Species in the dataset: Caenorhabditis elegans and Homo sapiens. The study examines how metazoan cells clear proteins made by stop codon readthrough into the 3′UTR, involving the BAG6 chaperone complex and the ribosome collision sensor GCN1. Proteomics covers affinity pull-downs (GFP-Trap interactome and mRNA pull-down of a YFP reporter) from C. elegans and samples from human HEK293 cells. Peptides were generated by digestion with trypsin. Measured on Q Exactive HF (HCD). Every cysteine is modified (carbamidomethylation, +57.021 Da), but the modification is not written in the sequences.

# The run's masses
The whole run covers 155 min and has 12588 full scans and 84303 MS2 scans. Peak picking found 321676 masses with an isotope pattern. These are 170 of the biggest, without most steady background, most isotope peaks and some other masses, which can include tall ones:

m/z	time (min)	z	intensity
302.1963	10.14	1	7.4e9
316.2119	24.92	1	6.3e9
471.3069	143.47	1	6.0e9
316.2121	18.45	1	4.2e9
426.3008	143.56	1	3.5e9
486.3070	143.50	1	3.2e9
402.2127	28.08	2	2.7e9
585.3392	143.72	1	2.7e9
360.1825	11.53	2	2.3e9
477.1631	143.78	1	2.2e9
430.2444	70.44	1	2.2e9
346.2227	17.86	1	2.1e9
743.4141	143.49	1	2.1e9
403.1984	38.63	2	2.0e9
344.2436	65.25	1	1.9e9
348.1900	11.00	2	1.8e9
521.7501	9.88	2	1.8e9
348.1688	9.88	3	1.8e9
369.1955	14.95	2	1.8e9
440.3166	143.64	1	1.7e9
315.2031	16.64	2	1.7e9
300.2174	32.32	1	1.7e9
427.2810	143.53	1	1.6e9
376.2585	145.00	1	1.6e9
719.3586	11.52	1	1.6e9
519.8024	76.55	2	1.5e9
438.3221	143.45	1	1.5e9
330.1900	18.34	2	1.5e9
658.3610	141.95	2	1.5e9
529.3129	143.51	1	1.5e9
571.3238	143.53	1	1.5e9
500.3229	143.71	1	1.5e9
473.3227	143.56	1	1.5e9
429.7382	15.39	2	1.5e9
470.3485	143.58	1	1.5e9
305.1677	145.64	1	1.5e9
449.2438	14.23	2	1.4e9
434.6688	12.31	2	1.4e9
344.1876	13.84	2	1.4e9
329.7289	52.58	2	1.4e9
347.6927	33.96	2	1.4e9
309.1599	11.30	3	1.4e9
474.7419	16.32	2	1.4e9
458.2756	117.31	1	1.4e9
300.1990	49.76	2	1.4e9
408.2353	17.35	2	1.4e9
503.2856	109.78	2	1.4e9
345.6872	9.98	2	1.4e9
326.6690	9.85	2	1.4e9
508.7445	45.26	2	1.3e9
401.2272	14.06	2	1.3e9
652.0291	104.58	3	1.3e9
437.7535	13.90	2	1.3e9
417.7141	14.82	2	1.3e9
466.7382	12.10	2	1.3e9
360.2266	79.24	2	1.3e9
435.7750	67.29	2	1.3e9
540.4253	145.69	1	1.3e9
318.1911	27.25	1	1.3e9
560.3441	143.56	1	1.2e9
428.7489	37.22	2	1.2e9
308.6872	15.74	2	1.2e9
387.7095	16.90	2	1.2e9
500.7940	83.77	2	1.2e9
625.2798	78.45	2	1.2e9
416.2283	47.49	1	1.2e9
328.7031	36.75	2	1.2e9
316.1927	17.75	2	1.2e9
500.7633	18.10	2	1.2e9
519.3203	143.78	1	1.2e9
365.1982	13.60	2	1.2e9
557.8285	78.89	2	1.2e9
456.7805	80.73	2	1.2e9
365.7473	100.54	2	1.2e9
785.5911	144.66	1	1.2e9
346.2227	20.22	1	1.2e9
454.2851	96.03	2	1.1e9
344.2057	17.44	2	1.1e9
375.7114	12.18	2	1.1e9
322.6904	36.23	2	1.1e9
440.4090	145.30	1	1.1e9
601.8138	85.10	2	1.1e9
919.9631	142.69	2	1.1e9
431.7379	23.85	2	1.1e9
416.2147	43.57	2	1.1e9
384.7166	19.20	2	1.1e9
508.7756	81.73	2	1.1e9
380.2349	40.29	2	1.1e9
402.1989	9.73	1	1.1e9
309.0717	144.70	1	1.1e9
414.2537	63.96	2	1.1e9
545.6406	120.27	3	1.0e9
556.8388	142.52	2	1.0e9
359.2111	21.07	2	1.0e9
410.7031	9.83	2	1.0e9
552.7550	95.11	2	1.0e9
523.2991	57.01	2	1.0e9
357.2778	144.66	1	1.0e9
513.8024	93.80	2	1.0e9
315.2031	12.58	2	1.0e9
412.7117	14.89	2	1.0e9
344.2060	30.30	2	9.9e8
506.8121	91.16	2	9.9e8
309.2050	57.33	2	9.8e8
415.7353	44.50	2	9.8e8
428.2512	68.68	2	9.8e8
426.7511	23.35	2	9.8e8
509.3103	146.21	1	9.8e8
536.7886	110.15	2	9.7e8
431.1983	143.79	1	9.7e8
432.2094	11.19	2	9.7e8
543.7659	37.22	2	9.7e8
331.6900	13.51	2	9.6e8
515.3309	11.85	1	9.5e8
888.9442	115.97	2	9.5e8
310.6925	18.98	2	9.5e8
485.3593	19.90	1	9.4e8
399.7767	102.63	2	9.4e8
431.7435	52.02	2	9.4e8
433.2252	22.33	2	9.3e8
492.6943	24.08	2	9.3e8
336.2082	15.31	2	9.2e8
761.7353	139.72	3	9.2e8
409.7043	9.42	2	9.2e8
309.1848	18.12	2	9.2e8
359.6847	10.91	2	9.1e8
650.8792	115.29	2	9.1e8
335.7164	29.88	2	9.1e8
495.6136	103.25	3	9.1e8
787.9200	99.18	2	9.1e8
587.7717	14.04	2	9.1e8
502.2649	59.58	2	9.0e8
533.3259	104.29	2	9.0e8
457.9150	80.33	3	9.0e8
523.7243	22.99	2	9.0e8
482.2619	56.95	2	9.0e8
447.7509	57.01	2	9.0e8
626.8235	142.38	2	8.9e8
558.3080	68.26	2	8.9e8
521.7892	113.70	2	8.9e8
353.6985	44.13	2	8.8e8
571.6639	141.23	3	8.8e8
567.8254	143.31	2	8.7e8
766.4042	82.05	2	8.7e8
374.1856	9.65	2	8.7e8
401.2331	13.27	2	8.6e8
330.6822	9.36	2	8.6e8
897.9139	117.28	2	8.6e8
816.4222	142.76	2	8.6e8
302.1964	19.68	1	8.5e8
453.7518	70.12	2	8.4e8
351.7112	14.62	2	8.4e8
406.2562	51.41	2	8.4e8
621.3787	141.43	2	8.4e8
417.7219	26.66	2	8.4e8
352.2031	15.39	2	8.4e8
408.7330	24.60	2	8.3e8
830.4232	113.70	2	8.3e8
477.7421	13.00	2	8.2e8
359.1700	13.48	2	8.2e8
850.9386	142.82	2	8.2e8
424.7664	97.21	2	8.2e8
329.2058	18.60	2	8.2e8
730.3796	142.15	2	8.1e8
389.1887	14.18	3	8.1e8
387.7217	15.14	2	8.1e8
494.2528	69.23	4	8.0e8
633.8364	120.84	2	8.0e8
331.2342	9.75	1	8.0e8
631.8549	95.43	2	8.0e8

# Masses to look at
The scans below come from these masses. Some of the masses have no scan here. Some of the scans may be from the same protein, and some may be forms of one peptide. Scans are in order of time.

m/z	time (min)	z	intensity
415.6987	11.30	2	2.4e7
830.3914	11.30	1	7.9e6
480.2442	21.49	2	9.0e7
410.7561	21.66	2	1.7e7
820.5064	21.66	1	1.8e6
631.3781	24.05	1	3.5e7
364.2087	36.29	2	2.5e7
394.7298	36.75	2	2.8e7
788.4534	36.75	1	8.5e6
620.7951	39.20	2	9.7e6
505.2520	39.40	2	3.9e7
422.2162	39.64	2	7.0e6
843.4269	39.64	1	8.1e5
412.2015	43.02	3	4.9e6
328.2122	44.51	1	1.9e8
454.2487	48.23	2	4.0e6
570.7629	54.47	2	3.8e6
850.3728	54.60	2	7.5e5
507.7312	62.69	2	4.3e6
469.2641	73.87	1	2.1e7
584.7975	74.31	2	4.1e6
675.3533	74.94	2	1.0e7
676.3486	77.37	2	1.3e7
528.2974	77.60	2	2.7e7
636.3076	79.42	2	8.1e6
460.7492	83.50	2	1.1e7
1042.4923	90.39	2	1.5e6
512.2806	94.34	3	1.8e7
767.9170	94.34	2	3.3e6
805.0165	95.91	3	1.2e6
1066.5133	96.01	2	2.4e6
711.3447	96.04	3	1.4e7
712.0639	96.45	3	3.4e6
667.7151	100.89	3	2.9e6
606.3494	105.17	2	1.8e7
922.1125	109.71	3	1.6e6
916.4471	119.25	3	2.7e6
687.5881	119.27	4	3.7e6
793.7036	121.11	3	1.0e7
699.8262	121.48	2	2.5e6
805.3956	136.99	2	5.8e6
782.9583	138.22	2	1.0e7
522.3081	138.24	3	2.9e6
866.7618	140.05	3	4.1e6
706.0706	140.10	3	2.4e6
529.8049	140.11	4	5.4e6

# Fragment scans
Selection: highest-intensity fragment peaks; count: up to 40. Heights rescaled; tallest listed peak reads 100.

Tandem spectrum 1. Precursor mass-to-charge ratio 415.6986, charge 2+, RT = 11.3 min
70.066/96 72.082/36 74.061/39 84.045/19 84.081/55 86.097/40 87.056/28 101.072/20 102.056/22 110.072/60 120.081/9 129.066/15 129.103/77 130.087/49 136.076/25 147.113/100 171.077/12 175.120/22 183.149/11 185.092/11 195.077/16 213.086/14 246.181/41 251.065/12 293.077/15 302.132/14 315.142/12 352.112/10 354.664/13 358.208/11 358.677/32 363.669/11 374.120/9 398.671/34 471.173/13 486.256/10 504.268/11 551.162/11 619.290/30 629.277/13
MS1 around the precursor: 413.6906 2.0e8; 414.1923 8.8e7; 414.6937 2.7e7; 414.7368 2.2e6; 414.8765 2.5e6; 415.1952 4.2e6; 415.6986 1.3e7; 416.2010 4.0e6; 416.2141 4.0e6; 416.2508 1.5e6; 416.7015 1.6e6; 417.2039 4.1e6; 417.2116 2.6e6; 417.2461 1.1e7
Likeliest peptide: NPDEEVK (confident, 99%)
Protein: Low-density lipoprotein receptor-related protein (lrp-1, Q04833)
Annotated peaks: 147.113 y1; 246.181 y2; 504.268 y4; 619.290 y5; 358.677 y6²⁺; 129.103 y1-H2O; 130.087 y1-NH3; 486.256 y4-H2O; 195.077 b2-NH3; 87.056 a1; 185.092 int PD-CO; 213.086 int PD; 374.120 int DEE; 471.173 int PDEE; 70.066 imm P; 72.082 imm V; 84.045 imm E-H2O; 84.081 imm K-NH3; 102.056 imm E

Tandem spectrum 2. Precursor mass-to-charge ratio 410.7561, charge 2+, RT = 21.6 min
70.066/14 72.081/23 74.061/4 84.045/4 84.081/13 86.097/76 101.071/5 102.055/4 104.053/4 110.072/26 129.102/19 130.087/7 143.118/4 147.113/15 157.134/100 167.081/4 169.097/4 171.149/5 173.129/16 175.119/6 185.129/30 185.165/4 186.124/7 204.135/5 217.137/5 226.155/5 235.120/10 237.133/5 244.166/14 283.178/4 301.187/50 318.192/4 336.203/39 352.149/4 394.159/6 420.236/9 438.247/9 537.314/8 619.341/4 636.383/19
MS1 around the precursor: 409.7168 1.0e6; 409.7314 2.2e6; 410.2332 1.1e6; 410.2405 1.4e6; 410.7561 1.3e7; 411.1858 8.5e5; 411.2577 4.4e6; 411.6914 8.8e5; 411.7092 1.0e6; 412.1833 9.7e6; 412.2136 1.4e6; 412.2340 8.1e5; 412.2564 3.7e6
Likeliest peptide: AIVVHPGK (confident, 98%)
Protein: Low-density lipoprotein receptor-related protein (lrp-1, Q04833)
Annotated peaks: 147.113 y1; 204.135 y2; 301.187 y3; 438.247 y4; 537.314 y5; 636.383 y6; 185.129 b2; 129.102 y1-H2O; 130.087 y1-NH3; 186.124 y2-H2O; 283.178 y3-H2O; 420.236 y4-H2O; 157.134 a2; 235.120 int HP; 237.133 int VH; 336.203 int VVH; 70.066 imm P; 72.081 imm V; 84.081 imm K-NH3; 86.097 imm L/I; 110.072 imm H

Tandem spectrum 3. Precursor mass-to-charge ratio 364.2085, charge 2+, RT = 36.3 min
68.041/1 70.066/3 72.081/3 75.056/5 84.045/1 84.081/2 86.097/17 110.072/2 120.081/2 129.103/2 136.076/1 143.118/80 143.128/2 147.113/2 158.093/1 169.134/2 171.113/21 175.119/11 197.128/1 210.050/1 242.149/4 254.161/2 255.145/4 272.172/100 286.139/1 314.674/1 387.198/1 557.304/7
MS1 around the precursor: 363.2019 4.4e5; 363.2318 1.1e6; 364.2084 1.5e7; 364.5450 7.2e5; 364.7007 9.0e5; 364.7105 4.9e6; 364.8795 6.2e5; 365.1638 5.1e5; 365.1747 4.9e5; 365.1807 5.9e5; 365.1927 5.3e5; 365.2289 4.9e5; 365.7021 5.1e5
Likeliest peptide: GIAVDPR (likely, 80%)
Protein: Low-density lipoprotein receptor-related protein (lrp-1, Q04833) (or a close relative), if the peptide is right
Annotated peaks: 175.119 y1; 272.172 y2; 387.198 y3; 557.304 y5; 171.113 b2; 242.149 b3; 158.093 y1-NH3; 254.161 y2-H2O; 255.145 y2-NH3; 143.118 a2; 286.139 int AVD; 70.066 imm P; 72.081 imm V; 86.097 imm L/I

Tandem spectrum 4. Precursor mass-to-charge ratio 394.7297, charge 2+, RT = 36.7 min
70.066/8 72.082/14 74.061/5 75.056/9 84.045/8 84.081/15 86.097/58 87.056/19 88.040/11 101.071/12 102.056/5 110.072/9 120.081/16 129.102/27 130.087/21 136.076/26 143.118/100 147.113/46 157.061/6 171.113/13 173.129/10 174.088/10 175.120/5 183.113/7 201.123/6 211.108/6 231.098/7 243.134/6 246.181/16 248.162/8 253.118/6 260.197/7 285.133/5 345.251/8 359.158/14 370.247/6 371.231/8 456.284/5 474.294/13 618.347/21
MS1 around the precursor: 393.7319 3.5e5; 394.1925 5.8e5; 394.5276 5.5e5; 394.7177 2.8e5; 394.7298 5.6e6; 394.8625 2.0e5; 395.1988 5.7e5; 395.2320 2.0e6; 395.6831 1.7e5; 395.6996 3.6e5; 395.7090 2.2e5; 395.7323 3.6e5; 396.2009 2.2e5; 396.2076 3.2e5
Likeliest peptide: NSLEVVK (probable, 85%)
Protein: Low-density lipoprotein receptor-related protein (lrp-1, Q04833)
Annotated peaks: 147.113 y1; 246.181 y2; 345.251 y3; 474.294 y4; 129.102 y1-H2O; 130.087 y1-NH3; 456.284 y4-H2O; 87.056 a1; 174.088 a2; 72.082 imm V; 84.045 imm E-H2O; 84.081 imm K-NH3; 86.097 imm L/I; 102.056 imm E

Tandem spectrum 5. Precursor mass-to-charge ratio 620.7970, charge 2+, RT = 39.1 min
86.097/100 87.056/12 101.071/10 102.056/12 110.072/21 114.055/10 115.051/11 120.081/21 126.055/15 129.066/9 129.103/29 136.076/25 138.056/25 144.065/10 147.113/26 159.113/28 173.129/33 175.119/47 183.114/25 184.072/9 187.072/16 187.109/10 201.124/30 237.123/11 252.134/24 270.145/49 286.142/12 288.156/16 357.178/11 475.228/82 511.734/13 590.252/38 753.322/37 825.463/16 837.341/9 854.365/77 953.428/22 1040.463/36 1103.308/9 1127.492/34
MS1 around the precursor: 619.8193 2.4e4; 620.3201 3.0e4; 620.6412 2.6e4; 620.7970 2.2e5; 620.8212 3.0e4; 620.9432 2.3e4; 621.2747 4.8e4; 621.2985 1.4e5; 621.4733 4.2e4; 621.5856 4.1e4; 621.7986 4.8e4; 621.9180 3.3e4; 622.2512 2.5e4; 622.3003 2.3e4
Likeliest peptide: ISSVTYDGQDR (confident, 99%)
Protein: Low-density lipoprotein receptor-related protein (lrp-1, Q04833)
Annotated peaks: 175.119 y1; 475.228 y4; 590.252 y5; 753.322 y6; 854.365 y7; 953.428 y8; 1040.463 y9; 1127.492 y10; 201.124 b2; 288.156 b3; 837.341 y7-NH3; 511.734 y9-H2O²⁺; 183.114 b2-H2O; 270.145 b3-H2O; 173.129 a2; 159.113 int SV-CO; 187.109 int SV; 86.097 imm L/I; 101.071 imm Q; 136.076 imm Y

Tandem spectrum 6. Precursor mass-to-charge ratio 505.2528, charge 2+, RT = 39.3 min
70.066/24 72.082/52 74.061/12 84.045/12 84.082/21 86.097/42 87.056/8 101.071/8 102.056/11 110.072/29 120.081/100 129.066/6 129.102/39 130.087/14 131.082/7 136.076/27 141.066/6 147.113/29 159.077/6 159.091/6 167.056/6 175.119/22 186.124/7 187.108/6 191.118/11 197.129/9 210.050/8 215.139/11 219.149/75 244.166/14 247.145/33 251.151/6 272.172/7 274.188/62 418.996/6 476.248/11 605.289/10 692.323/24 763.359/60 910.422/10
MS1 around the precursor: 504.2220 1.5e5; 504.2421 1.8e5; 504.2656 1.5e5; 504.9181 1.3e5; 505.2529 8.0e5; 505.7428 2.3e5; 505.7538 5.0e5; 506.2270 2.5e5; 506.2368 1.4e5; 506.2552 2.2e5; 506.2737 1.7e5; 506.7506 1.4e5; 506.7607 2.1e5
Likeliest peptide: VFASESDVR (confident, 99%)
Protein: Low-density lipoprotein receptor-related protein (lrp-1, Q04833)
Annotated peaks: 175.119 y1; 274.188 y2; 476.248 y4; 605.289 y5; 692.323 y6; 763.359 y7; 910.422 y8; 247.145 b2; 219.149 a2; 131.082 int AS-CO; 141.066 int AS-H2O; 159.077 int AS; 72.082 imm V; 84.045 imm E-H2O; 102.056 imm E; 120.081 imm F

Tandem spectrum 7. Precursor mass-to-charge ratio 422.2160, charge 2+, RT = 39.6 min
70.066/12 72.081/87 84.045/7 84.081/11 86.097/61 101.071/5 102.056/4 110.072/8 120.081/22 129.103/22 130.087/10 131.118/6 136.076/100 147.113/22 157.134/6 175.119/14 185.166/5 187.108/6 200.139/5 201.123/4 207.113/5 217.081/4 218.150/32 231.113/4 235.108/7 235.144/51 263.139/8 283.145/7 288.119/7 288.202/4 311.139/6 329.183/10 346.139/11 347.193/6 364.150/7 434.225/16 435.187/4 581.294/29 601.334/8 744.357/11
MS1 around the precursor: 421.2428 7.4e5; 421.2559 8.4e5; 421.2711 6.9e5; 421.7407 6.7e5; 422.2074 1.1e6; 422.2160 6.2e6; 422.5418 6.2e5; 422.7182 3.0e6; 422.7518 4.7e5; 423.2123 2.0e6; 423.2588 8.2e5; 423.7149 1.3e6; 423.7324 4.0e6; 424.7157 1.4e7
Likeliest peptide: VYFSEAK (confident, 99%)
Protein: Low-density lipoprotein receptor-related protein (lrp-1, Q04833)
Annotated peaks: 147.113 y1; 218.150 y2; 347.193 y3; 434.225 y4; 581.294 y5; 744.357 y6; 263.139 b2; 129.103 y1-H2O; 130.087 y1-NH3; 200.139 y2-H2O; 201.123 y2-NH3; 329.183 y3-H2O; 235.144 a2; 207.113 int FS-CO; 217.081 int SE; 235.108 int FS; 283.145 int YF-CO; 288.119 int SEA; 311.139 int YF; 346.139 int FSE-H2O; 364.150 int FSE; 435.187 int FSEA; 72.081 imm V; 84.045 imm E-H2O; 84.081 imm K-NH3; 102.056 imm E; 120.081 imm F; 136.076 imm Y

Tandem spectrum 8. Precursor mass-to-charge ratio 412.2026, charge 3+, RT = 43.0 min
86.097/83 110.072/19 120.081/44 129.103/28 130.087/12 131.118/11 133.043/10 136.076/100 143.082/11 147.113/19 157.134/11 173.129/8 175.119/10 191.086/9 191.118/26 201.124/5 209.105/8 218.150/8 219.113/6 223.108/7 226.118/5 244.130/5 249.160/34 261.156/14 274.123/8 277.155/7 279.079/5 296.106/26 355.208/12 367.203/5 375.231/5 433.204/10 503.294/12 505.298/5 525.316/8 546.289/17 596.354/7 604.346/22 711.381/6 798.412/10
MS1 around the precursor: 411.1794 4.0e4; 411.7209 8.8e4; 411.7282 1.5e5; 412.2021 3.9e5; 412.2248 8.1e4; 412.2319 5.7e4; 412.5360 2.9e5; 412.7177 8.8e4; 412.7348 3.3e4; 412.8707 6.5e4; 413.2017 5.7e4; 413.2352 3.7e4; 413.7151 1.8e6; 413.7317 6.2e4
Likeliest peptide: ICYSDAGLHAK (confident, 99%)
Protein: Low-density lipoprotein receptor-related protein (lrp-1, Q04833)
Annotated peaks: 147.113 y1; 218.150 y2; 355.208 y3; 525.316 y5; 596.354 y6; 711.381 y7; 798.412 y8; 274.123 b2; 129.103 y1-H2O; 130.087 y1-NH3; 201.124 y2-NH3; 209.105 int HA; 86.097 imm L/I; 110.072 imm H; 133.043 imm C(cam); 136.076 imm Y

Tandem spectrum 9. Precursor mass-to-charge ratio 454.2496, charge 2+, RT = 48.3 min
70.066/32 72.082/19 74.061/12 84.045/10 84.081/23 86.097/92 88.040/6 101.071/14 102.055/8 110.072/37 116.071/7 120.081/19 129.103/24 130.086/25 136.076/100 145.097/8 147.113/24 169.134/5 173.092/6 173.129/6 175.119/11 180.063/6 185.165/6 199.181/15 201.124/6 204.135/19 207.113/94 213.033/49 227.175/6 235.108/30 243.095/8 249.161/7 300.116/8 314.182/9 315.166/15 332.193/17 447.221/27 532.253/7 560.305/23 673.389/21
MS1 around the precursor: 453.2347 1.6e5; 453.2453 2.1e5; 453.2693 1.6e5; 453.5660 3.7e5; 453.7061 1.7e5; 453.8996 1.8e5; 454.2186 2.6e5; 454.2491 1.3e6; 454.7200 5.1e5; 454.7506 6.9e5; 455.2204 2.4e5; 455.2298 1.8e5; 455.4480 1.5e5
Likeliest peptide: AYLIDQGK (confident, 99%)
Protein: Low-density lipoprotein receptor-related protein (lrp-1, Q04833)
Annotated peaks: 147.113 y1; 204.135 y2; 332.193 y3; 447.221 y4; 560.305 y5; 673.389 y6; 235.108 b2; 129.103 y1-H2O; 130.086 y1-NH3; 314.182 y3-H2O; 315.166 y3-NH3; 207.113 a2; 199.181 int LI-CO; 227.175 int LI; 84.045 imm Q-NH3; 84.081 imm K-NH3; 86.097 imm L/I; 88.040 imm D; 101.071 imm Q; 136.076 imm Y

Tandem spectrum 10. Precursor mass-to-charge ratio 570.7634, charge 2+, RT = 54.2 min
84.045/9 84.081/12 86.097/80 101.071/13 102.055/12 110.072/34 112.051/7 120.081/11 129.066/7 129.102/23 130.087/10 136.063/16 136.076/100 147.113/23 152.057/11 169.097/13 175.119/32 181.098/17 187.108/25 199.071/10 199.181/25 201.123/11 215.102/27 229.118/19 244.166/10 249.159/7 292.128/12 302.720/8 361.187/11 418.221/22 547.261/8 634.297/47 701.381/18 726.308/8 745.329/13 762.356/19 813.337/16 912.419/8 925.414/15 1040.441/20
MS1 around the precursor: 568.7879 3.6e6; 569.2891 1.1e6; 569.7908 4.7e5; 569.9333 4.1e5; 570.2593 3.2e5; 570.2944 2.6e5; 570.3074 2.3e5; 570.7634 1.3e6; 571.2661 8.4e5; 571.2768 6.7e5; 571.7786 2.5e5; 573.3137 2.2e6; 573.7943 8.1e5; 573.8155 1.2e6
Likeliest peptide: VDYQSEGWR as its M+1 isotope (probable, 90%)
Annotated peaks: 175.119 y1; 418.221 y3; 547.261 y4; 634.297 y5; 762.356 y6; 925.414 y7; 1040.441 y8; 215.102 b2; 745.329 y6-NH3; 187.108 a2; 292.128 int YQ; 84.045 imm E-H2O; 101.071 imm Q; 102.055 imm E; 136.076 imm Y

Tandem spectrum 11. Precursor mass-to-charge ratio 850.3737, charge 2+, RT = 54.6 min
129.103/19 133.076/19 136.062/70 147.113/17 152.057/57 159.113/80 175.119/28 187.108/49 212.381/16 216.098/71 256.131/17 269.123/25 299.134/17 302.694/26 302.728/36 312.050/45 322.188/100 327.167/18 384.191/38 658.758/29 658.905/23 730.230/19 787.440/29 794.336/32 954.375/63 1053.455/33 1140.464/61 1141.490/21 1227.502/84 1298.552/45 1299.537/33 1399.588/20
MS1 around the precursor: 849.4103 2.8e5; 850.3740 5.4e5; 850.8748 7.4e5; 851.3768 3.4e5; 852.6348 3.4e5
Likeliest peptide: SVNTASSVCNENDFR (confident, 99%)
Protein: Low-density lipoprotein receptor-related protein (lrp-1, Q04833)
Annotated peaks: 175.119 y1; 322.188 y2; 794.336 y6; 954.375 y7; 1053.455 y8; 1140.464 y9; 1227.502 y10; 1298.552 y11; 1399.588 y12; 187.108 b2; 384.191 b4-H2O; 159.113 a2; 216.098 int NT

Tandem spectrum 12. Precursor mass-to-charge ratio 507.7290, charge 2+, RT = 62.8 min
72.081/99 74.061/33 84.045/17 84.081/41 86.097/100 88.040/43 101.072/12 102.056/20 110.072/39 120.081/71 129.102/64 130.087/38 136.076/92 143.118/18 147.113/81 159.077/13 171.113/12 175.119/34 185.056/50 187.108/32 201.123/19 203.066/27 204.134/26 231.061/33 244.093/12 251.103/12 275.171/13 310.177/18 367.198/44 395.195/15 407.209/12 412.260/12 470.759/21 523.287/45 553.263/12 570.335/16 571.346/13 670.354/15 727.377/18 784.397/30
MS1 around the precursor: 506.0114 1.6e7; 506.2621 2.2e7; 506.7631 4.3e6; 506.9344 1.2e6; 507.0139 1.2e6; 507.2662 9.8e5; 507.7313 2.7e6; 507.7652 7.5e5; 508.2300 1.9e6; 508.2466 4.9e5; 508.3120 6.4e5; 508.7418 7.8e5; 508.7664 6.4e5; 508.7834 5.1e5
Likeliest peptide: DN[Deamidated]GGFGVGYK (confident, 98%)
Protein: Low-density lipoprotein receptor-related protein (lrp-1, Q04833)
Annotated peaks: 147.113 y1; 310.177 y2; 367.198 y3; 523.287 y5; 670.354 y6; 727.377 y7; 784.397 y8; 231.061 b2; 129.102 y1-H2O; 130.087 y1-NH3; 88.040 a1; 203.066 a2; 72.081 imm V; 84.081 imm K-NH3; 120.081 imm F; 136.076 imm Y

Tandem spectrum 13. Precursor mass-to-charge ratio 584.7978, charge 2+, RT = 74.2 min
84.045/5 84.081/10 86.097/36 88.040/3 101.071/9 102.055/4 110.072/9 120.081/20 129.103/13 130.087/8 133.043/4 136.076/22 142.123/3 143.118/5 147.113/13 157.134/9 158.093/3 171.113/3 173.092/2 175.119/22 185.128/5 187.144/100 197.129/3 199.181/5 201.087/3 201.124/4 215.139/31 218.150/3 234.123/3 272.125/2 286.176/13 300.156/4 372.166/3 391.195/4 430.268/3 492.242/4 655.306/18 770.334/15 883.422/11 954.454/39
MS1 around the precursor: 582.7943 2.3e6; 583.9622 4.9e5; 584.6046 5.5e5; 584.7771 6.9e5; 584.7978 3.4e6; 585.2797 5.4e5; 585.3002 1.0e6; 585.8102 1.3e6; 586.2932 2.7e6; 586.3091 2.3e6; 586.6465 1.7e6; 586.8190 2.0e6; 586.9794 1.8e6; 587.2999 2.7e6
Likeliest peptide: TIALDYTTDR (confident, 99%)
Protein: Low-density lipoprotein receptor-related protein (lrp-1, Q04833)
Annotated peaks: 175.119 y1; 391.195 y3; 492.242 y4; 655.306 y5; 770.334 y6; 883.422 y7; 954.454 y8; 215.139 b2; 286.176 b3; 158.093 y1-NH3; 197.129 b2-H2O; 187.144 a2; 157.134 int IA-CO; 185.128 int IA; 300.156 int ALD; 86.097 imm L/I; 88.040 imm D; 136.076 imm Y

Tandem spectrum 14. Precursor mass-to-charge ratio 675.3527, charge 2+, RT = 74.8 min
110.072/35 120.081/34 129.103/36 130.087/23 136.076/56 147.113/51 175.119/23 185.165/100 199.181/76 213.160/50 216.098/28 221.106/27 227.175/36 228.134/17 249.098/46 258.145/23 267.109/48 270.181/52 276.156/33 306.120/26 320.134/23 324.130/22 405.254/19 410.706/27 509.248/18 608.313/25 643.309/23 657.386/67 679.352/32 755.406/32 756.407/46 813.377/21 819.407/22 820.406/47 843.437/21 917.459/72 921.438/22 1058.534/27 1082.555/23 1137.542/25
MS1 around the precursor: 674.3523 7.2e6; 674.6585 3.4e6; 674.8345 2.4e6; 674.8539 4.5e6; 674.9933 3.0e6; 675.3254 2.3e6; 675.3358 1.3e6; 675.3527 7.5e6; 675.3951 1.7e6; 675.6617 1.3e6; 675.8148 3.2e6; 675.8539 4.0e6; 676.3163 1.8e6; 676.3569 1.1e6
Likeliest peptide: VIGYPIDETQSK (probable, 90%)
Protein: Low-density lipoprotein receptor-related protein (lrp-1, Q04833)
Annotated peaks: 147.113 y1; 820.406 y7; 410.706 y7²⁺; 917.459 y8; 1137.542 y10; 213.160 b2; 270.181 b3; 129.103 y1-H2O; 130.087 y1-NH3; 185.165 a2; 136.076 imm Y

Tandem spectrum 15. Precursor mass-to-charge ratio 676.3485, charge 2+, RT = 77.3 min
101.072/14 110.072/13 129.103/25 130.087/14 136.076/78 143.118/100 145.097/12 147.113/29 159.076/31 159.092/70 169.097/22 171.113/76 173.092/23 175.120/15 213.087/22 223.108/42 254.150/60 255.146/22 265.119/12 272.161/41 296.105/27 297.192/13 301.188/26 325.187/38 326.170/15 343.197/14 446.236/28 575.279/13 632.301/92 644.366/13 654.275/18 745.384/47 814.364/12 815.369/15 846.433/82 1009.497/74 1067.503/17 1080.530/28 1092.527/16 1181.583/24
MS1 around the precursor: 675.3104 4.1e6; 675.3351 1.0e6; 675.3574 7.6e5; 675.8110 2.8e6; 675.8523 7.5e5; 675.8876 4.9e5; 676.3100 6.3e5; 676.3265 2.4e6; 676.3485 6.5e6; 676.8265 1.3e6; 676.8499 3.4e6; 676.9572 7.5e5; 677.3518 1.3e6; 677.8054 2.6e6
Likeliest peptide: GITAYTIGESSPR (confident, 99%)
Protein: Low-density lipoprotein receptor-related protein (lrp-1, Q04833)
Annotated peaks: 175.120 y1; 446.236 y4; 575.279 y5; 632.301 y6; 745.384 y7; 846.433 y8; 1009.497 y9; 1181.583 y11; 171.113 b2; 272.161 b3; 343.197 b4; 1080.530 b11; 255.146 y2-NH3; 254.150 b3-H2O; 325.187 b4-H2O; 143.118 a2; 145.097 int TA-CO; 173.092 int TA; 265.119 int YT; 136.076 imm Y

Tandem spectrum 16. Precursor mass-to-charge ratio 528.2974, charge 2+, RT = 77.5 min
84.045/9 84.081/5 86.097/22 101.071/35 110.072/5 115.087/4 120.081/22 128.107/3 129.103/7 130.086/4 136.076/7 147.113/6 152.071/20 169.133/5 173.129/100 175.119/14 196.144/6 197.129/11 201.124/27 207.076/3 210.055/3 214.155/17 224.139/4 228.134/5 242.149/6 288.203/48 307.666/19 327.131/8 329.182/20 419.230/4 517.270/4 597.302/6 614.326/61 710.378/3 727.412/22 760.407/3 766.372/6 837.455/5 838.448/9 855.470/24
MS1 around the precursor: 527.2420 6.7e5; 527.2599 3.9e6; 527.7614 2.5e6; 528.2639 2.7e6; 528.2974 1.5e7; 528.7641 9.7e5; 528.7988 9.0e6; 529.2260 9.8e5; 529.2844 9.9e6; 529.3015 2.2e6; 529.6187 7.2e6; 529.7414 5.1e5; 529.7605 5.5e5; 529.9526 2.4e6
Likeliest peptide: TVQLPNDLR (confident, 99%)
Protein: Low-density lipoprotein receptor-related protein (lrp-1, Q04833)
Annotated peaks: 175.119 y1; 288.203 y2; 517.270 y4; 614.326 y5; 307.666 y5²⁺; 727.412 y6; 855.470 y7; 201.124 b2; 329.182 b3; 597.302 y5-NH3; 710.378 y6-NH3; 837.455 y7-H2O; 838.448 y7-NH3; 419.230 y7-H2O²⁺; 173.129 a2; 214.155 int QL-CO; 228.134 int VQ; 242.149 int QL; 327.131 int PND; 84.045 imm Q-NH3; 86.097 imm L/I; 101.071 imm Q

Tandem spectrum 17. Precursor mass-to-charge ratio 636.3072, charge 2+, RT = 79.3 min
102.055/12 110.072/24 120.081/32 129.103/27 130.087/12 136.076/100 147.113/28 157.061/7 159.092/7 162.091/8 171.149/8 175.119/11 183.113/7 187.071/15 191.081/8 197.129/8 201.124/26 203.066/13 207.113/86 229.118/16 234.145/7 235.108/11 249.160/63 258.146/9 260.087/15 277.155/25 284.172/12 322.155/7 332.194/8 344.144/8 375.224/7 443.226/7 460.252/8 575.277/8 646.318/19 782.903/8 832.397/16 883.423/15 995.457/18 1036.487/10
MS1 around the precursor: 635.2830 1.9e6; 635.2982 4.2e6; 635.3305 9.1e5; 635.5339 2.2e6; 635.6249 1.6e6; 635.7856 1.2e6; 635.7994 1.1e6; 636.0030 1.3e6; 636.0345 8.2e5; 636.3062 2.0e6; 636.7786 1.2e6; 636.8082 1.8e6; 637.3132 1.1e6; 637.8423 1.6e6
Likeliest peptide: YLYWADQGQK (confident, 99%)
Protein: Low-density lipoprotein receptor-related protein (lrp-1, Q04833)
Annotated peaks: 147.113 y1; 332.194 y3; 460.252 y4; 575.277 y5; 646.318 y6; 832.397 y7; 995.457 y8; 277.155 b2; 129.103 y1-H2O; 130.087 y1-NH3; 258.146 y2-NH3; 443.226 y4-NH3; 249.160 a2; 187.071 int AD; 136.076 imm Y; 159.092 imm W

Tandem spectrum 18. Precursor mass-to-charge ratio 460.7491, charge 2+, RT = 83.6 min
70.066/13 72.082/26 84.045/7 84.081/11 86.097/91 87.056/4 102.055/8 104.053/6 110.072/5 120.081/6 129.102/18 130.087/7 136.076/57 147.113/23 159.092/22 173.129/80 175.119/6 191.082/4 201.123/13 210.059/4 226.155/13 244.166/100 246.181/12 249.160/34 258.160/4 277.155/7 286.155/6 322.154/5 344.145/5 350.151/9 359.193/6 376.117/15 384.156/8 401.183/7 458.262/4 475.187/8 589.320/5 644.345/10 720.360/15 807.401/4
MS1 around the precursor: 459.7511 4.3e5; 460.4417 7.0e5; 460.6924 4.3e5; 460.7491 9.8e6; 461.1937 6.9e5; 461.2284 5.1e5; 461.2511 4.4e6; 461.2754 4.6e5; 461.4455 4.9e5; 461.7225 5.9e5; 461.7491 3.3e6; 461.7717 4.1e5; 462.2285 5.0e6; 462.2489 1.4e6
Likeliest peptide: IYWVDPK (confident, 99%)
Protein: Low-density lipoprotein receptor-related protein (lrp-1, Q04833)
Annotated peaks: 147.113 y1; 244.166 y2; 359.193 y3; 458.262 y4; 644.345 y5; 807.401 y6; 277.155 b2; 129.102 y1-H2O; 130.087 y1-NH3; 226.155 y2-H2O; 249.160 a2; 258.160 int WV-CO; 286.155 int WV; 322.154 int YW-CO; 350.151 int YW; 401.183 int WVD; 70.066 imm P; 72.082 imm V; 84.081 imm K-NH3; 86.097 imm L/I; 136.076 imm Y; 159.092 imm W

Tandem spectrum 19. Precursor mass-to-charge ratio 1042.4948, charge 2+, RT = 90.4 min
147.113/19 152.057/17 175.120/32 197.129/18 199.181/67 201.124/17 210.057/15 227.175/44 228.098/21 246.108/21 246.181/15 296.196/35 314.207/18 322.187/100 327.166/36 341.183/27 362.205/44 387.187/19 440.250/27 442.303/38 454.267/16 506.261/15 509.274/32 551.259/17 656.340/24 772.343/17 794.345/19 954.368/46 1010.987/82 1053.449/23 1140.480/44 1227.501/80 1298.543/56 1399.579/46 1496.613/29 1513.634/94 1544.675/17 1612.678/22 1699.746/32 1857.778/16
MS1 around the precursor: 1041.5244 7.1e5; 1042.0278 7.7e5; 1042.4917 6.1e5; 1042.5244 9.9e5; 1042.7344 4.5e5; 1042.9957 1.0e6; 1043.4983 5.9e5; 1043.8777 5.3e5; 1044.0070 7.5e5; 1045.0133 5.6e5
Against scan 11, this peptide measures about 384.24 Da heavier. Recurring here: scan 11's y2, y6, y7, y8, y9, y10, y11 and y12.
Likeliest peptide: IISASVNTASSVCNENDFR (confident, 99%)
Protein: Low-density lipoprotein receptor-related protein (lrp-1, Q04833)
Annotated peaks: 175.120 y1; 322.187 y2; 551.259 y4; 794.345 y6; 954.368 y7; 1053.449 y8; 1140.480 y9; 1227.501 y10; 1298.543 y11; 1399.579 y12; 1513.634 y13; 1612.678 y14; 1699.746 y15; 1857.778 y17; 227.175 b2; 314.207 b3; 1496.613 y13-NH3; 296.196 b3-H2O; 454.267 b5-H2O; 199.181 a2; 201.124 int IS; 228.098 int SAS-H2O; 246.108 int SAS

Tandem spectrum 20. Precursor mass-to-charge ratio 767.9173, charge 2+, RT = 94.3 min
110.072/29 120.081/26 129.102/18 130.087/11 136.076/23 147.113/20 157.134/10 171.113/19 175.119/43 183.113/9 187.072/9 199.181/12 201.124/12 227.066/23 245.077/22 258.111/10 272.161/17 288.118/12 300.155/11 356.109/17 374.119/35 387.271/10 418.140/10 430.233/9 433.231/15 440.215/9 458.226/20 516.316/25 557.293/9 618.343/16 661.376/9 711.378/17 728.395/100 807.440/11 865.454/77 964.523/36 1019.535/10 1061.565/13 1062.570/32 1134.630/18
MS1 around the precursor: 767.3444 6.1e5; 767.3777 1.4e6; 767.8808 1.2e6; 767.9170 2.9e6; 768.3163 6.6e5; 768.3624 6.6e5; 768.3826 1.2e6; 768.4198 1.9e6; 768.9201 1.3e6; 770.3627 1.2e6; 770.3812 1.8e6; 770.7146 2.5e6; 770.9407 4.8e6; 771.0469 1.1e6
Likeliest peptide: IGETGLVHPDELVR (confident, 99%)
Protein: Low-density lipoprotein receptor-related protein (lrp-1, Q04833)
Annotated peaks: 175.119 y1; 387.271 y3; 516.316 y4; 728.395 y6; 865.454 y7; 433.231 y7²⁺; 964.523 y8; 1134.630 y10; 618.343 y11²⁺; 711.378 y13²⁺; 171.113 b2; 300.155 b3; 458.226 b5; 807.440 b8; 440.215 b5-H2O; 272.161 a3; 430.233 a5; 187.072 int GE; 227.066 int DE-H2O; 245.077 int DE; 288.118 int GET; 110.072 imm H

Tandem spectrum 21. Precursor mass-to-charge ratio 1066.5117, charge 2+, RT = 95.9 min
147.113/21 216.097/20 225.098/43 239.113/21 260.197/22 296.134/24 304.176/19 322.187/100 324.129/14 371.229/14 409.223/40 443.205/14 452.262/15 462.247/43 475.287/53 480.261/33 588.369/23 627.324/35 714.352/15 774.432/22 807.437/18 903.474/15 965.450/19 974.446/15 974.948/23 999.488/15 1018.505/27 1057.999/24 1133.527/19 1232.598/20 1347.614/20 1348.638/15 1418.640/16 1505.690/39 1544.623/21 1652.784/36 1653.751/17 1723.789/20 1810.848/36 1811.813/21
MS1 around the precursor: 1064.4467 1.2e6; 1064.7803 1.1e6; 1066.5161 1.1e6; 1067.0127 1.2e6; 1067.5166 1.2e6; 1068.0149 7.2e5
Likeliest peptide: LAHSAFSADVDDEGEISQIK (confident, 99%)
Protein: Low-density lipoprotein receptor-related protein (lrp-1, Q04833)
Annotated peaks: 147.113 y1; 260.197 y2; 475.287 y4; 588.369 y5; 774.432 y7; 903.474 y8; 1018.505 y9; 1133.527 y10; 1232.598 y11; 1347.614 y12; 1418.640 y13; 1505.690 y14; 1652.784 y15; 1723.789 y16; 1810.848 y17; 974.446 y18²⁺; 322.187 b3; 409.223 b4; 480.261 b5; 627.324 b6; 714.352 b7; 999.488 b10; 1544.623 b15; 371.229 y3-NH3; 965.450 y18-H2O²⁺; 304.176 b3-H2O; 462.247 b5-H2O; 452.262 a5; 1057.999 p-NH3²⁺; 216.097 int SQ; 225.098 int HS; 296.134 int AHS; 443.205 int HSAF; 974.948 y18²⁺+i

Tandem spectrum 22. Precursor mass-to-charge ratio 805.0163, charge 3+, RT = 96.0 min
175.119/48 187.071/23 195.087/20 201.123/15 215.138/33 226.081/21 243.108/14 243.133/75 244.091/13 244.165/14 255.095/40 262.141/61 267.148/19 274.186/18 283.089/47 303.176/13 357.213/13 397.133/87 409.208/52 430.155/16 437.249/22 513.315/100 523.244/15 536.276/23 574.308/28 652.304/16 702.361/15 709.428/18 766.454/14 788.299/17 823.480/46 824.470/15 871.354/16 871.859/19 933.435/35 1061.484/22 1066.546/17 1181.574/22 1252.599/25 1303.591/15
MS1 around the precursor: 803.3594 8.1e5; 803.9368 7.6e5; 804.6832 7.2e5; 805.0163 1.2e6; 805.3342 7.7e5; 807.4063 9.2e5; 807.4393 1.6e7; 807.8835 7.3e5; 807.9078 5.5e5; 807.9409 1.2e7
Likeliest peptide: ADENQLFCMNQQCAQHYVR as its M+1 isotope (confident, 99%)
Protein: Low-density lipoprotein receptor-related protein (lrp-1, Q04833)
Annotated peaks: 175.119 y1; 274.186 y2; 437.249 y3; 574.308 y4; 702.361 y5; 933.435 y7; 1061.484 y8; 1303.591 y10; 652.304 y10²⁺; 187.071 b2; 430.155 b4

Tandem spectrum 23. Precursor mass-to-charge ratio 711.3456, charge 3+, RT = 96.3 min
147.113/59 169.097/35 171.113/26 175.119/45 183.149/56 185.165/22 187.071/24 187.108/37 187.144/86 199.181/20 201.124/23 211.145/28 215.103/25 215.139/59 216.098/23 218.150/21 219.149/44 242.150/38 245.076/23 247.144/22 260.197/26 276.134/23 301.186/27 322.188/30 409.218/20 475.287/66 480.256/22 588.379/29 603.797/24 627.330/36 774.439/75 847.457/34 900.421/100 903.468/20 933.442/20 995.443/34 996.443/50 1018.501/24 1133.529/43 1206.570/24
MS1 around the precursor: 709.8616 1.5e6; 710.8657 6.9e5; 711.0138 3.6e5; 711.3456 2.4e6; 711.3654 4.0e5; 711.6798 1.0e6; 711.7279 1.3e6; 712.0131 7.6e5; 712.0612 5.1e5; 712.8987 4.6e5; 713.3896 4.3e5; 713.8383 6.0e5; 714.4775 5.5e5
Same neutral mass as scan 21, at another charge and at about the same time. Shared peaks include that scan's y1, y2, y4, y5, y7, y8, y9 and y10.
Likeliest peptide: LAHSAFSADVDDEGEISQIK (confident, 99%)
Protein: Low-density lipoprotein receptor-related protein (lrp-1, Q04833)
Annotated peaks: 147.113 y1; 260.197 y2; 475.287 y4; 588.379 y5; 774.439 y7; 903.468 y8; 1018.501 y9; 1133.529 y10; 322.188 b3; 409.218 b4; 480.256 b5; 627.330 b6; 900.421 b9

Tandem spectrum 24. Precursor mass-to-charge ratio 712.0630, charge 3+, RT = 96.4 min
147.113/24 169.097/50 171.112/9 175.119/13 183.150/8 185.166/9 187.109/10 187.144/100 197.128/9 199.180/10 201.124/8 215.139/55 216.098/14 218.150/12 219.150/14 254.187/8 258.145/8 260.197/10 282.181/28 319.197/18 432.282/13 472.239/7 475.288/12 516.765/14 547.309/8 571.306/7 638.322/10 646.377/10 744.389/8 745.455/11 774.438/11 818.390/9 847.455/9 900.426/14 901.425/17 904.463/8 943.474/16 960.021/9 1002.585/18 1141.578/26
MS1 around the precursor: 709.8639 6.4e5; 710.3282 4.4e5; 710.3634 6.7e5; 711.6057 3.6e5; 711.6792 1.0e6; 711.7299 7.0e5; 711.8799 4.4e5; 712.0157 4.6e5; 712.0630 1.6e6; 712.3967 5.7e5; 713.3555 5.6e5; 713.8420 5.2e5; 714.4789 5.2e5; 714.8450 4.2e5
Likeliest peptide: TLVNTHTHQVSGIVVDITAK as its M+1 isotope (confident, 99%)
Protein: Low-density lipoprotein receptor-related protein (lrp-1, Q04833)
Annotated peaks: 147.113 y1; 218.150 y2; 319.197 y3; 432.282 y4; 547.309 y5; 646.377 y6; 1002.585 y10; 960.021 y18²⁺; 215.139 b2; 904.463 b8; 516.765 b9²⁺; 638.322 b12²⁺; 201.124 y2-NH3; 197.128 b2-H2O; 187.144 a2; 169.097 int VS-H2O; 171.112 int GI; 187.109 int VS; 216.098 int NT; 258.145 int SGI

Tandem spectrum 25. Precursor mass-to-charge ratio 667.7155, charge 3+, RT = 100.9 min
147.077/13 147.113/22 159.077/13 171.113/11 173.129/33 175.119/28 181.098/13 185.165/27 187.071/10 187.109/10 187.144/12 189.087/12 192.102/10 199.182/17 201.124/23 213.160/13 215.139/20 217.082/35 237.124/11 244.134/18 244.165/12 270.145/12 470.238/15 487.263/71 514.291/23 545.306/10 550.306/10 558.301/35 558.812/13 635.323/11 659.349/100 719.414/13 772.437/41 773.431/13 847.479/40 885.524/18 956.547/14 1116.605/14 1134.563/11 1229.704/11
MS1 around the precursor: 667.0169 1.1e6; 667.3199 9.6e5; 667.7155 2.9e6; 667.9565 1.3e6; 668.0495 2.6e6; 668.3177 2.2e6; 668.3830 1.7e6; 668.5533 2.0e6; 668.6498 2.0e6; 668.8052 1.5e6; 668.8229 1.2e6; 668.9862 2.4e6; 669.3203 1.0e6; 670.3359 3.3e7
Likeliest peptide: IVAGHLQQPTALITAPSAGR (confident, 99%)
Protein: Low-density lipoprotein receptor-related protein (lrp-1, Q04833)
Annotated peaks: 175.119 y1; 487.263 y5; 244.134 y5²⁺; 558.301 y6; 659.349 y7; 772.437 y8; 885.524 y9; 956.547 y10; 213.160 b2; 719.414 b7; 847.479 b8; 1116.605 b11; 558.812 b11²⁺; 1229.704 b12; 470.238 y5-NH3; 514.291 b10-H2O²⁺; 550.306 b11-NH3²⁺; 185.165 a2; 159.077 int SA; 171.113 int VA; 187.144 int IT-CO; 215.139 int IT; 270.145 int PTA

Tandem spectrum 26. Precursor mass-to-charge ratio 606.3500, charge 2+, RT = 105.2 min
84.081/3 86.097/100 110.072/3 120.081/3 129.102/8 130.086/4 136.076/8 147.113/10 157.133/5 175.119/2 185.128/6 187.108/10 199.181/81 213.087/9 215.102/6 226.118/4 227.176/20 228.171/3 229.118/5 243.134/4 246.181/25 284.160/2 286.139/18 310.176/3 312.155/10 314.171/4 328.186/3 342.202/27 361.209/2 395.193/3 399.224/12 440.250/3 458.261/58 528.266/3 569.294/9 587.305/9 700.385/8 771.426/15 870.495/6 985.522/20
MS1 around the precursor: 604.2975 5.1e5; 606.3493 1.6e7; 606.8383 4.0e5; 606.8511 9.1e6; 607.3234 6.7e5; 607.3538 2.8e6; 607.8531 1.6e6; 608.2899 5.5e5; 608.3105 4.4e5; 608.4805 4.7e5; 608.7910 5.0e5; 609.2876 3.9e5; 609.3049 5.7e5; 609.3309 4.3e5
Likeliest peptide: IIDVAIEPDVK (confident, 99%)
Protein: Low-density lipoprotein receptor-related protein (lrp-1, Q04833)
Annotated peaks: 147.113 y1; 246.181 y2; 361.209 y3; 458.261 y4; 587.305 y5; 700.385 y6; 771.426 y7; 870.495 y8; 985.522 y9; 227.176 b2; 342.202 b3; 129.102 y1-H2O; 130.086 y1-NH3; 228.171 y2-H2O; 440.250 y4-H2O; 569.294 y5-H2O; 199.181 a2; 157.133 int AI-CO; 185.128 int AI; 187.108 int DV-CO; 213.087 int PD; 215.102 int DV; 229.118 int ID; 243.134 int IE; 286.139 int DVA; 312.155 int PDV; 314.171 int AIE; 328.186 int IDV; 399.224 int IDVA; 84.081 imm K-NH3; 86.097 imm L/I

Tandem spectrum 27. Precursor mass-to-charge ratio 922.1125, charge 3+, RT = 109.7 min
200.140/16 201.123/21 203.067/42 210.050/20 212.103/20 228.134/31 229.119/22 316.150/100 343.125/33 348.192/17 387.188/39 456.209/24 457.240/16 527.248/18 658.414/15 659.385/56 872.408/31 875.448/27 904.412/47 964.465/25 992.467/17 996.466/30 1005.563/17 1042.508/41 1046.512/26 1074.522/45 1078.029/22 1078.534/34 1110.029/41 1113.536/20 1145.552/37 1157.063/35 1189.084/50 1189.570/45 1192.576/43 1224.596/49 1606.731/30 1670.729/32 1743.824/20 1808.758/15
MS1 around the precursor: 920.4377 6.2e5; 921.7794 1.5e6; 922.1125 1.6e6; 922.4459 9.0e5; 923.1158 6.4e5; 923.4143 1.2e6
Likeliest peptide: SDIASAAGVALHGQNM[Oxidation]YWTDNRLEK as its M+1 isotope (likely, 75%); SDIASAAGVALHGQNMYW[Oxidation]TDNRLEK as its M+1 isotope (unlikely, 20%)
Protein: Low-density lipoprotein receptor-related protein (lrp-1, Q04833)
Annotated peaks (top candidate): 659.385 y5; 875.448 y7; 1224.596 y9; 1670.729 y13; 904.412 y14²⁺; 996.466 y16²⁺; 1074.522 y18²⁺; 1110.029 y19²⁺; 1145.552 y20²⁺; 1189.084 y21²⁺; 203.067 b2; 316.150 b3; 387.188 b4; 1743.824 y14-CH4SO; 872.408 y14-CH4SO²⁺; 456.209 b5-H2O; 527.248 b6-H2O; 201.123 int DI-CO; 228.134 int AGV; 229.119 int DI

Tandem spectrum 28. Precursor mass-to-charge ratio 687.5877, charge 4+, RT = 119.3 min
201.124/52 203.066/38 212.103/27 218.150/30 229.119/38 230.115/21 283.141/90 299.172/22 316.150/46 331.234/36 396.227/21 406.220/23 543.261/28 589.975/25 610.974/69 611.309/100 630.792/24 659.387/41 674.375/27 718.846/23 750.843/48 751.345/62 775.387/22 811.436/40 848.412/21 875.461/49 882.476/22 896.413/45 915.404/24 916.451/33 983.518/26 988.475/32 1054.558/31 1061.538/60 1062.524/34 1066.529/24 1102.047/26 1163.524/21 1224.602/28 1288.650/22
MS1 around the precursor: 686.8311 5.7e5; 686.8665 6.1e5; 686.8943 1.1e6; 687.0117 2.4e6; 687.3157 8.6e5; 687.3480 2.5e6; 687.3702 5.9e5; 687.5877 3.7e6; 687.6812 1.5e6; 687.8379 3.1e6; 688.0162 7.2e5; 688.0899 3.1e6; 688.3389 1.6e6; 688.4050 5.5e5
Likeliest peptide: SDIASAAGVALHGQNMYWTDNRLEK (probable, 90%)
Protein: Low-density lipoprotein receptor-related protein (lrp-1, Q04833)
Annotated peaks: 659.387 y5; 875.461 y7; 1061.538 y8; 1224.602 y9; 896.413 y14²⁺; 988.475 y16²⁺; 1066.529 y18²⁺; 1102.047 y19²⁺; 203.066 b2; 316.150 b3; 916.451 p³⁺; 212.103 int ASA-H2O; 230.115 int ASA; 299.172 int AAGV
Probable second peptide in the scan: LDPGQIM[Oxidation]YAATAHDLDLAK [z=3] - 218.150 y2; 229.119 b2; 331.234 y3; 674.375 y6; 811.436 y7; 983.518 y9; 1054.558 y10; 1288.650 y12

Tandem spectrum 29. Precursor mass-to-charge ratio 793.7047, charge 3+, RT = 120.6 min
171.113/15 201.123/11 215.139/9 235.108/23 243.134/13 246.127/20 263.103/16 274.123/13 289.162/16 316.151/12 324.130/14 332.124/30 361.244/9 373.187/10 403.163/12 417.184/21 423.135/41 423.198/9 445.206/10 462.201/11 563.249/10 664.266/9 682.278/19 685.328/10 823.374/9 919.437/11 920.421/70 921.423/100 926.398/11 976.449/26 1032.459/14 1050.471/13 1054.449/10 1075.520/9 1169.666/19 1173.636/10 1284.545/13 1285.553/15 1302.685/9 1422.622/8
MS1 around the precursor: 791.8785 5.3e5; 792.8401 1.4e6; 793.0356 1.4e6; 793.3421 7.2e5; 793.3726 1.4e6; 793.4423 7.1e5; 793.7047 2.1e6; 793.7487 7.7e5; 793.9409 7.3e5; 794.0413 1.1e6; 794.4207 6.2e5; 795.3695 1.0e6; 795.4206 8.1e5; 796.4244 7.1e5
Likeliest peptide: SDIASAAGVALHGQNMYWTDNR as its M+2 isotope (possible, 45%)
Protein: Low-density lipoprotein receptor-related protein (lrp-1, Q04833), if the peptide is right
Annotated peaks: 289.162 y2; 1284.545 y10; 316.151 b3; 1285.553 y10+i

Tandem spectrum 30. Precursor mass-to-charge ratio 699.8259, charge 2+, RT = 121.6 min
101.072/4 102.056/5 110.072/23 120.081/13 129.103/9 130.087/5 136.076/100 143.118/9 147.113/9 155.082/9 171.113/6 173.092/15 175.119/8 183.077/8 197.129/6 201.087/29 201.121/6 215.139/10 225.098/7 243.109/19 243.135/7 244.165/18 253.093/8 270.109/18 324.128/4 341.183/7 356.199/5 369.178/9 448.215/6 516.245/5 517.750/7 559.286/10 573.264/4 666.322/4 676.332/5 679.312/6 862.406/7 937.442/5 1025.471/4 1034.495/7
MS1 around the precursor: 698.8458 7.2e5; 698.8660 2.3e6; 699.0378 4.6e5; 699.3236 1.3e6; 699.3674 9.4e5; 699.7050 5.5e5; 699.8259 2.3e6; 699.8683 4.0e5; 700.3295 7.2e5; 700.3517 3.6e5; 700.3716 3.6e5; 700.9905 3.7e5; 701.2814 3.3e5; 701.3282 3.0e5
Likeliest peptide: ELMYWIDGSER (confident, 99%)
Protein: Low-density lipoprotein receptor-related protein (lrp-1, Q04833)
Annotated peaks: 175.119 y1; 448.215 y4; 676.332 y6; 862.406 y7; 1025.471 y8; 243.135 b2; 102.056 a1; 215.139 a2; 136.076 imm Y

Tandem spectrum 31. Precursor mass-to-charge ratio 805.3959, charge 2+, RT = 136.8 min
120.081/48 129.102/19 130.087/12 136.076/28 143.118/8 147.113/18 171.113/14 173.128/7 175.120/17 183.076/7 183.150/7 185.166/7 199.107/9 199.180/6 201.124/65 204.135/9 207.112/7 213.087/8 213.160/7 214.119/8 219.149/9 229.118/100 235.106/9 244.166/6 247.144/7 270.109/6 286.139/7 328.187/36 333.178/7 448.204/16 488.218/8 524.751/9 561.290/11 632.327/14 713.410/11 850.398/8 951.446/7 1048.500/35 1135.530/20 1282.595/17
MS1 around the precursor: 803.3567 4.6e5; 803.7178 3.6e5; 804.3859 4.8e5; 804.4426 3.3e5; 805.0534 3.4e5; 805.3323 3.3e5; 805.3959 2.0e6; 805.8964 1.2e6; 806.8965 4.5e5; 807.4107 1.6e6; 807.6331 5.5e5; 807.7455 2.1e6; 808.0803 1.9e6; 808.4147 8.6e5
Likeliest peptide: DLVFSPTSMAIDEGK (confident, 99%)
Protein: Low-density lipoprotein receptor-related protein (lrp-1, Q04833)
Annotated peaks: 147.113 y1; 204.135 y2; 333.178 y3; 448.204 y4; 561.290 y5; 632.327 y6; 850.398 y8; 951.446 y9; 1048.500 y10; 524.751 y10²⁺; 1135.530 y11; 1282.595 y12; 229.118 b2; 328.187 b3; 129.102 y1-H2O; 130.087 y1-NH3; 201.124 a2; 171.113 int PT-CO; 185.166 int LV-CO; 199.107 int PT; 207.112 int FS-CO; 213.160 int LV; 219.149 int VF-CO; 235.106 int FS; 247.144 int VF; 286.139 int SPT; 488.218 int PTSMA; 120.081 imm F

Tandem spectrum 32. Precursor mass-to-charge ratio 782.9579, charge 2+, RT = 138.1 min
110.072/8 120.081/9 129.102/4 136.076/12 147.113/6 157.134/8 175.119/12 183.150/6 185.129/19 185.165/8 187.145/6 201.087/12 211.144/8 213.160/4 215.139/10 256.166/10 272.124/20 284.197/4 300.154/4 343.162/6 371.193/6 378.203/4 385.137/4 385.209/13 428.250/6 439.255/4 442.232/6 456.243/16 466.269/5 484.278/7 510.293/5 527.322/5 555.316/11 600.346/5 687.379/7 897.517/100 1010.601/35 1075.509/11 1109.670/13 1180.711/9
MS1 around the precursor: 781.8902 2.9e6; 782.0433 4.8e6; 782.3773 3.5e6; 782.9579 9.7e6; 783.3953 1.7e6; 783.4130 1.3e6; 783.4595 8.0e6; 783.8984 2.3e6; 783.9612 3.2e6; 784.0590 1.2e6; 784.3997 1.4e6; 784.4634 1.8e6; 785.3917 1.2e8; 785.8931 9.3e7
Likeliest peptide: ALAEAVLPISPISQR (confident, 99%)
Protein: Low-density lipoprotein receptor-related protein (lrp-1, Q04833)
Annotated peaks: 175.119 y1; 600.346 y5; 687.379 y6; 897.517 y8; 1010.601 y9; 1109.670 y10; 1180.711 y11; 185.129 b2; 256.166 b3; 385.209 b4; 456.243 b5; 555.316 b6; 157.134 a2; 428.250 a5; 527.322 a6; 183.150 int LP-CO; 185.165 int VL-CO; 201.087 int AE; 211.144 int LP; 213.160 int VL; 272.124 int AEA; 284.197 int AVL; 300.154 int EAV; 371.193 int AEAV

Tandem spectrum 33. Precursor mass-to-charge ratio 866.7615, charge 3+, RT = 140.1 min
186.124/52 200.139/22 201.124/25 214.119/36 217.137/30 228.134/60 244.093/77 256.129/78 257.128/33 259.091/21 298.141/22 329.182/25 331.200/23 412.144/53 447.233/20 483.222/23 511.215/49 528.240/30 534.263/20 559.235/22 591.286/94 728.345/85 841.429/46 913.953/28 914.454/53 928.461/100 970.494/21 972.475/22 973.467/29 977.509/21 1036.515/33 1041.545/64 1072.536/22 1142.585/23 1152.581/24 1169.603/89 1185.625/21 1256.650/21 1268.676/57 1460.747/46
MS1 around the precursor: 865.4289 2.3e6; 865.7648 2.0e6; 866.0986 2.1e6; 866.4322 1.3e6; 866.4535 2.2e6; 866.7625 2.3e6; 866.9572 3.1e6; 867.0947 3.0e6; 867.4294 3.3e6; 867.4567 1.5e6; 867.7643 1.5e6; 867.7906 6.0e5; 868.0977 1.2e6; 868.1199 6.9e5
Likeliest peptide: GDAANVMIGADDSLVQLSLHGSGTNR (confident, 99%)
Protein: Low-density lipoprotein receptor-related protein (lrp-1, Q04833)
Annotated peaks: 447.233 y4; 534.263 y5; 591.286 y6; 728.345 y7; 841.429 y8; 928.461 y9; 1041.545 y10; 1169.603 y11; 1268.676 y12; 913.953 y18²⁺; 970.494 y19²⁺; 244.093 b3; 528.240 b6; 1152.581 y11-NH3; 412.144 b5-NH3; 511.215 b6-NH3; 186.124 int NV-CO; 200.139 int VQ-CO; 201.124 int SL; 214.119 int NV; 228.134 int VQ; 329.182 int QLS; 914.454 y18²⁺+i

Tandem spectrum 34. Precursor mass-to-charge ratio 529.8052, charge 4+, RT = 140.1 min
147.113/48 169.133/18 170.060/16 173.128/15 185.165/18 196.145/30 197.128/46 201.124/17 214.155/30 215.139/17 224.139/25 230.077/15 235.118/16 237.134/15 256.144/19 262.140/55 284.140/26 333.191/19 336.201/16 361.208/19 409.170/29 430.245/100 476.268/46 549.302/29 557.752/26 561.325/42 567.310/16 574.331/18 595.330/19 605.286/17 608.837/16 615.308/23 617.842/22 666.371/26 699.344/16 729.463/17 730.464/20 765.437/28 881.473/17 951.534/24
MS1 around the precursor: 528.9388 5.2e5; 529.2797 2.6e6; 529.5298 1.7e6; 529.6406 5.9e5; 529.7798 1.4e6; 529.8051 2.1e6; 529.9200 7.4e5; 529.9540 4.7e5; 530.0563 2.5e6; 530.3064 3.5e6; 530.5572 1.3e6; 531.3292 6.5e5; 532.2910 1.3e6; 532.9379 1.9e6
Likeliest peptide: QLITELRDPVSVVVHPWK (confident, 99%)
Protein: Low-density lipoprotein receptor-related protein (lrp-1, Q04833)
Annotated peaks: 147.113 y1; 333.191 y2; 430.245 y3; 567.310 y4; 666.371 y5; 765.437 y6; 951.534 y8; 476.268 y8²⁺; 574.331 y10²⁺; 881.473 y15²⁺; 595.330 b16³⁺; 224.139 b2-H2O; 617.842 b11-H2O²⁺; 214.155 a2; 169.133 int PV-CO; 197.128 int PV; 215.139 int IT; 235.118 int HP; 237.134 int VH; 256.144 int PW-CO; 284.140 int PW; 336.201 int VVH

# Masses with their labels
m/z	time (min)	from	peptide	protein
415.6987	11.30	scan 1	NPDEEVK	lrp-1
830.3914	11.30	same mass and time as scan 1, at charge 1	NPDEEVK	lrp-1
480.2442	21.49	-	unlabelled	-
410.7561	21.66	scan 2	AIVVHPGK	lrp-1
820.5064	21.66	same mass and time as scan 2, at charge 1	AIVVHPGK	lrp-1
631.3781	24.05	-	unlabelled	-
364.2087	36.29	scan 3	GIAVDPR (uncertain)	lrp-1 (or a close relative), if the peptide is right
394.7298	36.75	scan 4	NSLEVVK	lrp-1
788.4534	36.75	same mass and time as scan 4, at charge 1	NSLEVVK	lrp-1
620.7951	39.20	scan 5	ISSVTYDGQDR	lrp-1
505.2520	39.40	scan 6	VFASESDVR	lrp-1
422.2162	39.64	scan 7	VYFSEAK	lrp-1
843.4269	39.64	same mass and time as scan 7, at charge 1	VYFSEAK	lrp-1
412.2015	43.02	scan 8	ICYSDAGLHAK	lrp-1
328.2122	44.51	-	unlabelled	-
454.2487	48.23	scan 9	AYLIDQGK	lrp-1
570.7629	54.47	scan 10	VDYQSEGWR as its M+1 isotope	-
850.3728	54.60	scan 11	SVNTASSVCNENDFR	lrp-1
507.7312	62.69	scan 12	DN[Deamidated]GGFGVGYK	lrp-1
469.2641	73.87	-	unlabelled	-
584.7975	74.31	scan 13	TIALDYTTDR	lrp-1
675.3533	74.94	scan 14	VIGYPIDETQSK	lrp-1
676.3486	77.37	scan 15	GITAYTIGESSPR	lrp-1
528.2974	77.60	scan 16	TVQLPNDLR	lrp-1
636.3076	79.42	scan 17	YLYWADQGQK	lrp-1
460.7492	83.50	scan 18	IYWVDPK	lrp-1
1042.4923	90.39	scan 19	IISASVNTASSVCNENDFR	lrp-1
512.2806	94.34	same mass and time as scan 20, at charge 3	IGETGLVHPDELVR	lrp-1
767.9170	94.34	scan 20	IGETGLVHPDELVR	lrp-1
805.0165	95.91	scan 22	ADENQLFCMNQQCAQHYVR as its M+1 isotope	lrp-1
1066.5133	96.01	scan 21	LAHSAFSADVDDEGEISQIK	lrp-1
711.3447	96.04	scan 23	LAHSAFSADVDDEGEISQIK	lrp-1
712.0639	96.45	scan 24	TLVNTHTHQVSGIVVDITAK as its M+1 isotope	lrp-1
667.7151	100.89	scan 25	IVAGHLQQPTALITAPSAGR	lrp-1
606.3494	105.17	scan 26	IIDVAIEPDVK	lrp-1
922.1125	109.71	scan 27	SDIASAAGVALHGQNM[Oxidation]YWTDNRLEK as its M+1 isotope (site uncertain)	lrp-1
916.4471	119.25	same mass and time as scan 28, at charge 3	SDIASAAGVALHGQNMYWTDNRLEK	lrp-1
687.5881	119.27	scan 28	SDIASAAGVALHGQNMYWTDNRLEK	lrp-1
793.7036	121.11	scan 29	SDIASAAGVALHGQNMYWTDNR as its M+2 isotope (only a guess)	lrp-1, if the peptide is right
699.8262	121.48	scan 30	ELMYWIDGSER	lrp-1
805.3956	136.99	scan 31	DLVFSPTSMAIDEGK	lrp-1
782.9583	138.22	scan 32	ALAEAVLPISPISQR	lrp-1
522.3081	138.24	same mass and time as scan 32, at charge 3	ALAEAVLPISPISQR	lrp-1
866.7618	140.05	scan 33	GDAANVMIGADDSLVQLSLHGSGTNR	lrp-1
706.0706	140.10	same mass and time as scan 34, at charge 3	QLITELRDPVSVVVHPWK	lrp-1
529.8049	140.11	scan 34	QLITELRDPVSVVVHPWK	lrp-1

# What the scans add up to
- Scans 1, 2, 4, 5, 6, 7, 8, 9, 11, 12, 13, 14, 15, 16, 17, 18, 19, 20, 21, 22, 23, 24, 25, 26, 27, 28, 30, 31, 32, 33 and 34: 29 peptides of Low-density lipoprotein receptor-related protein (lrp-1, Q04833). These scans cover residues 41-59, 412-418, 444-463, 548-567, 687-696, 737-751, 819-839, 841-858, 1647-1656, 1992-1998, 2002-2012, 2135-2146, 2181-2193, 2261-2270, 2331-2355, 2453-2463, 2710-2718, 2949-2967, 3356-3363, 3437-3444, 3564-3572, 4179-4204, 4227-4237, 4325-4355, 4372-4386 and 4390-4396 of its 4753 residues. Scans 3 and 29 may belong here too.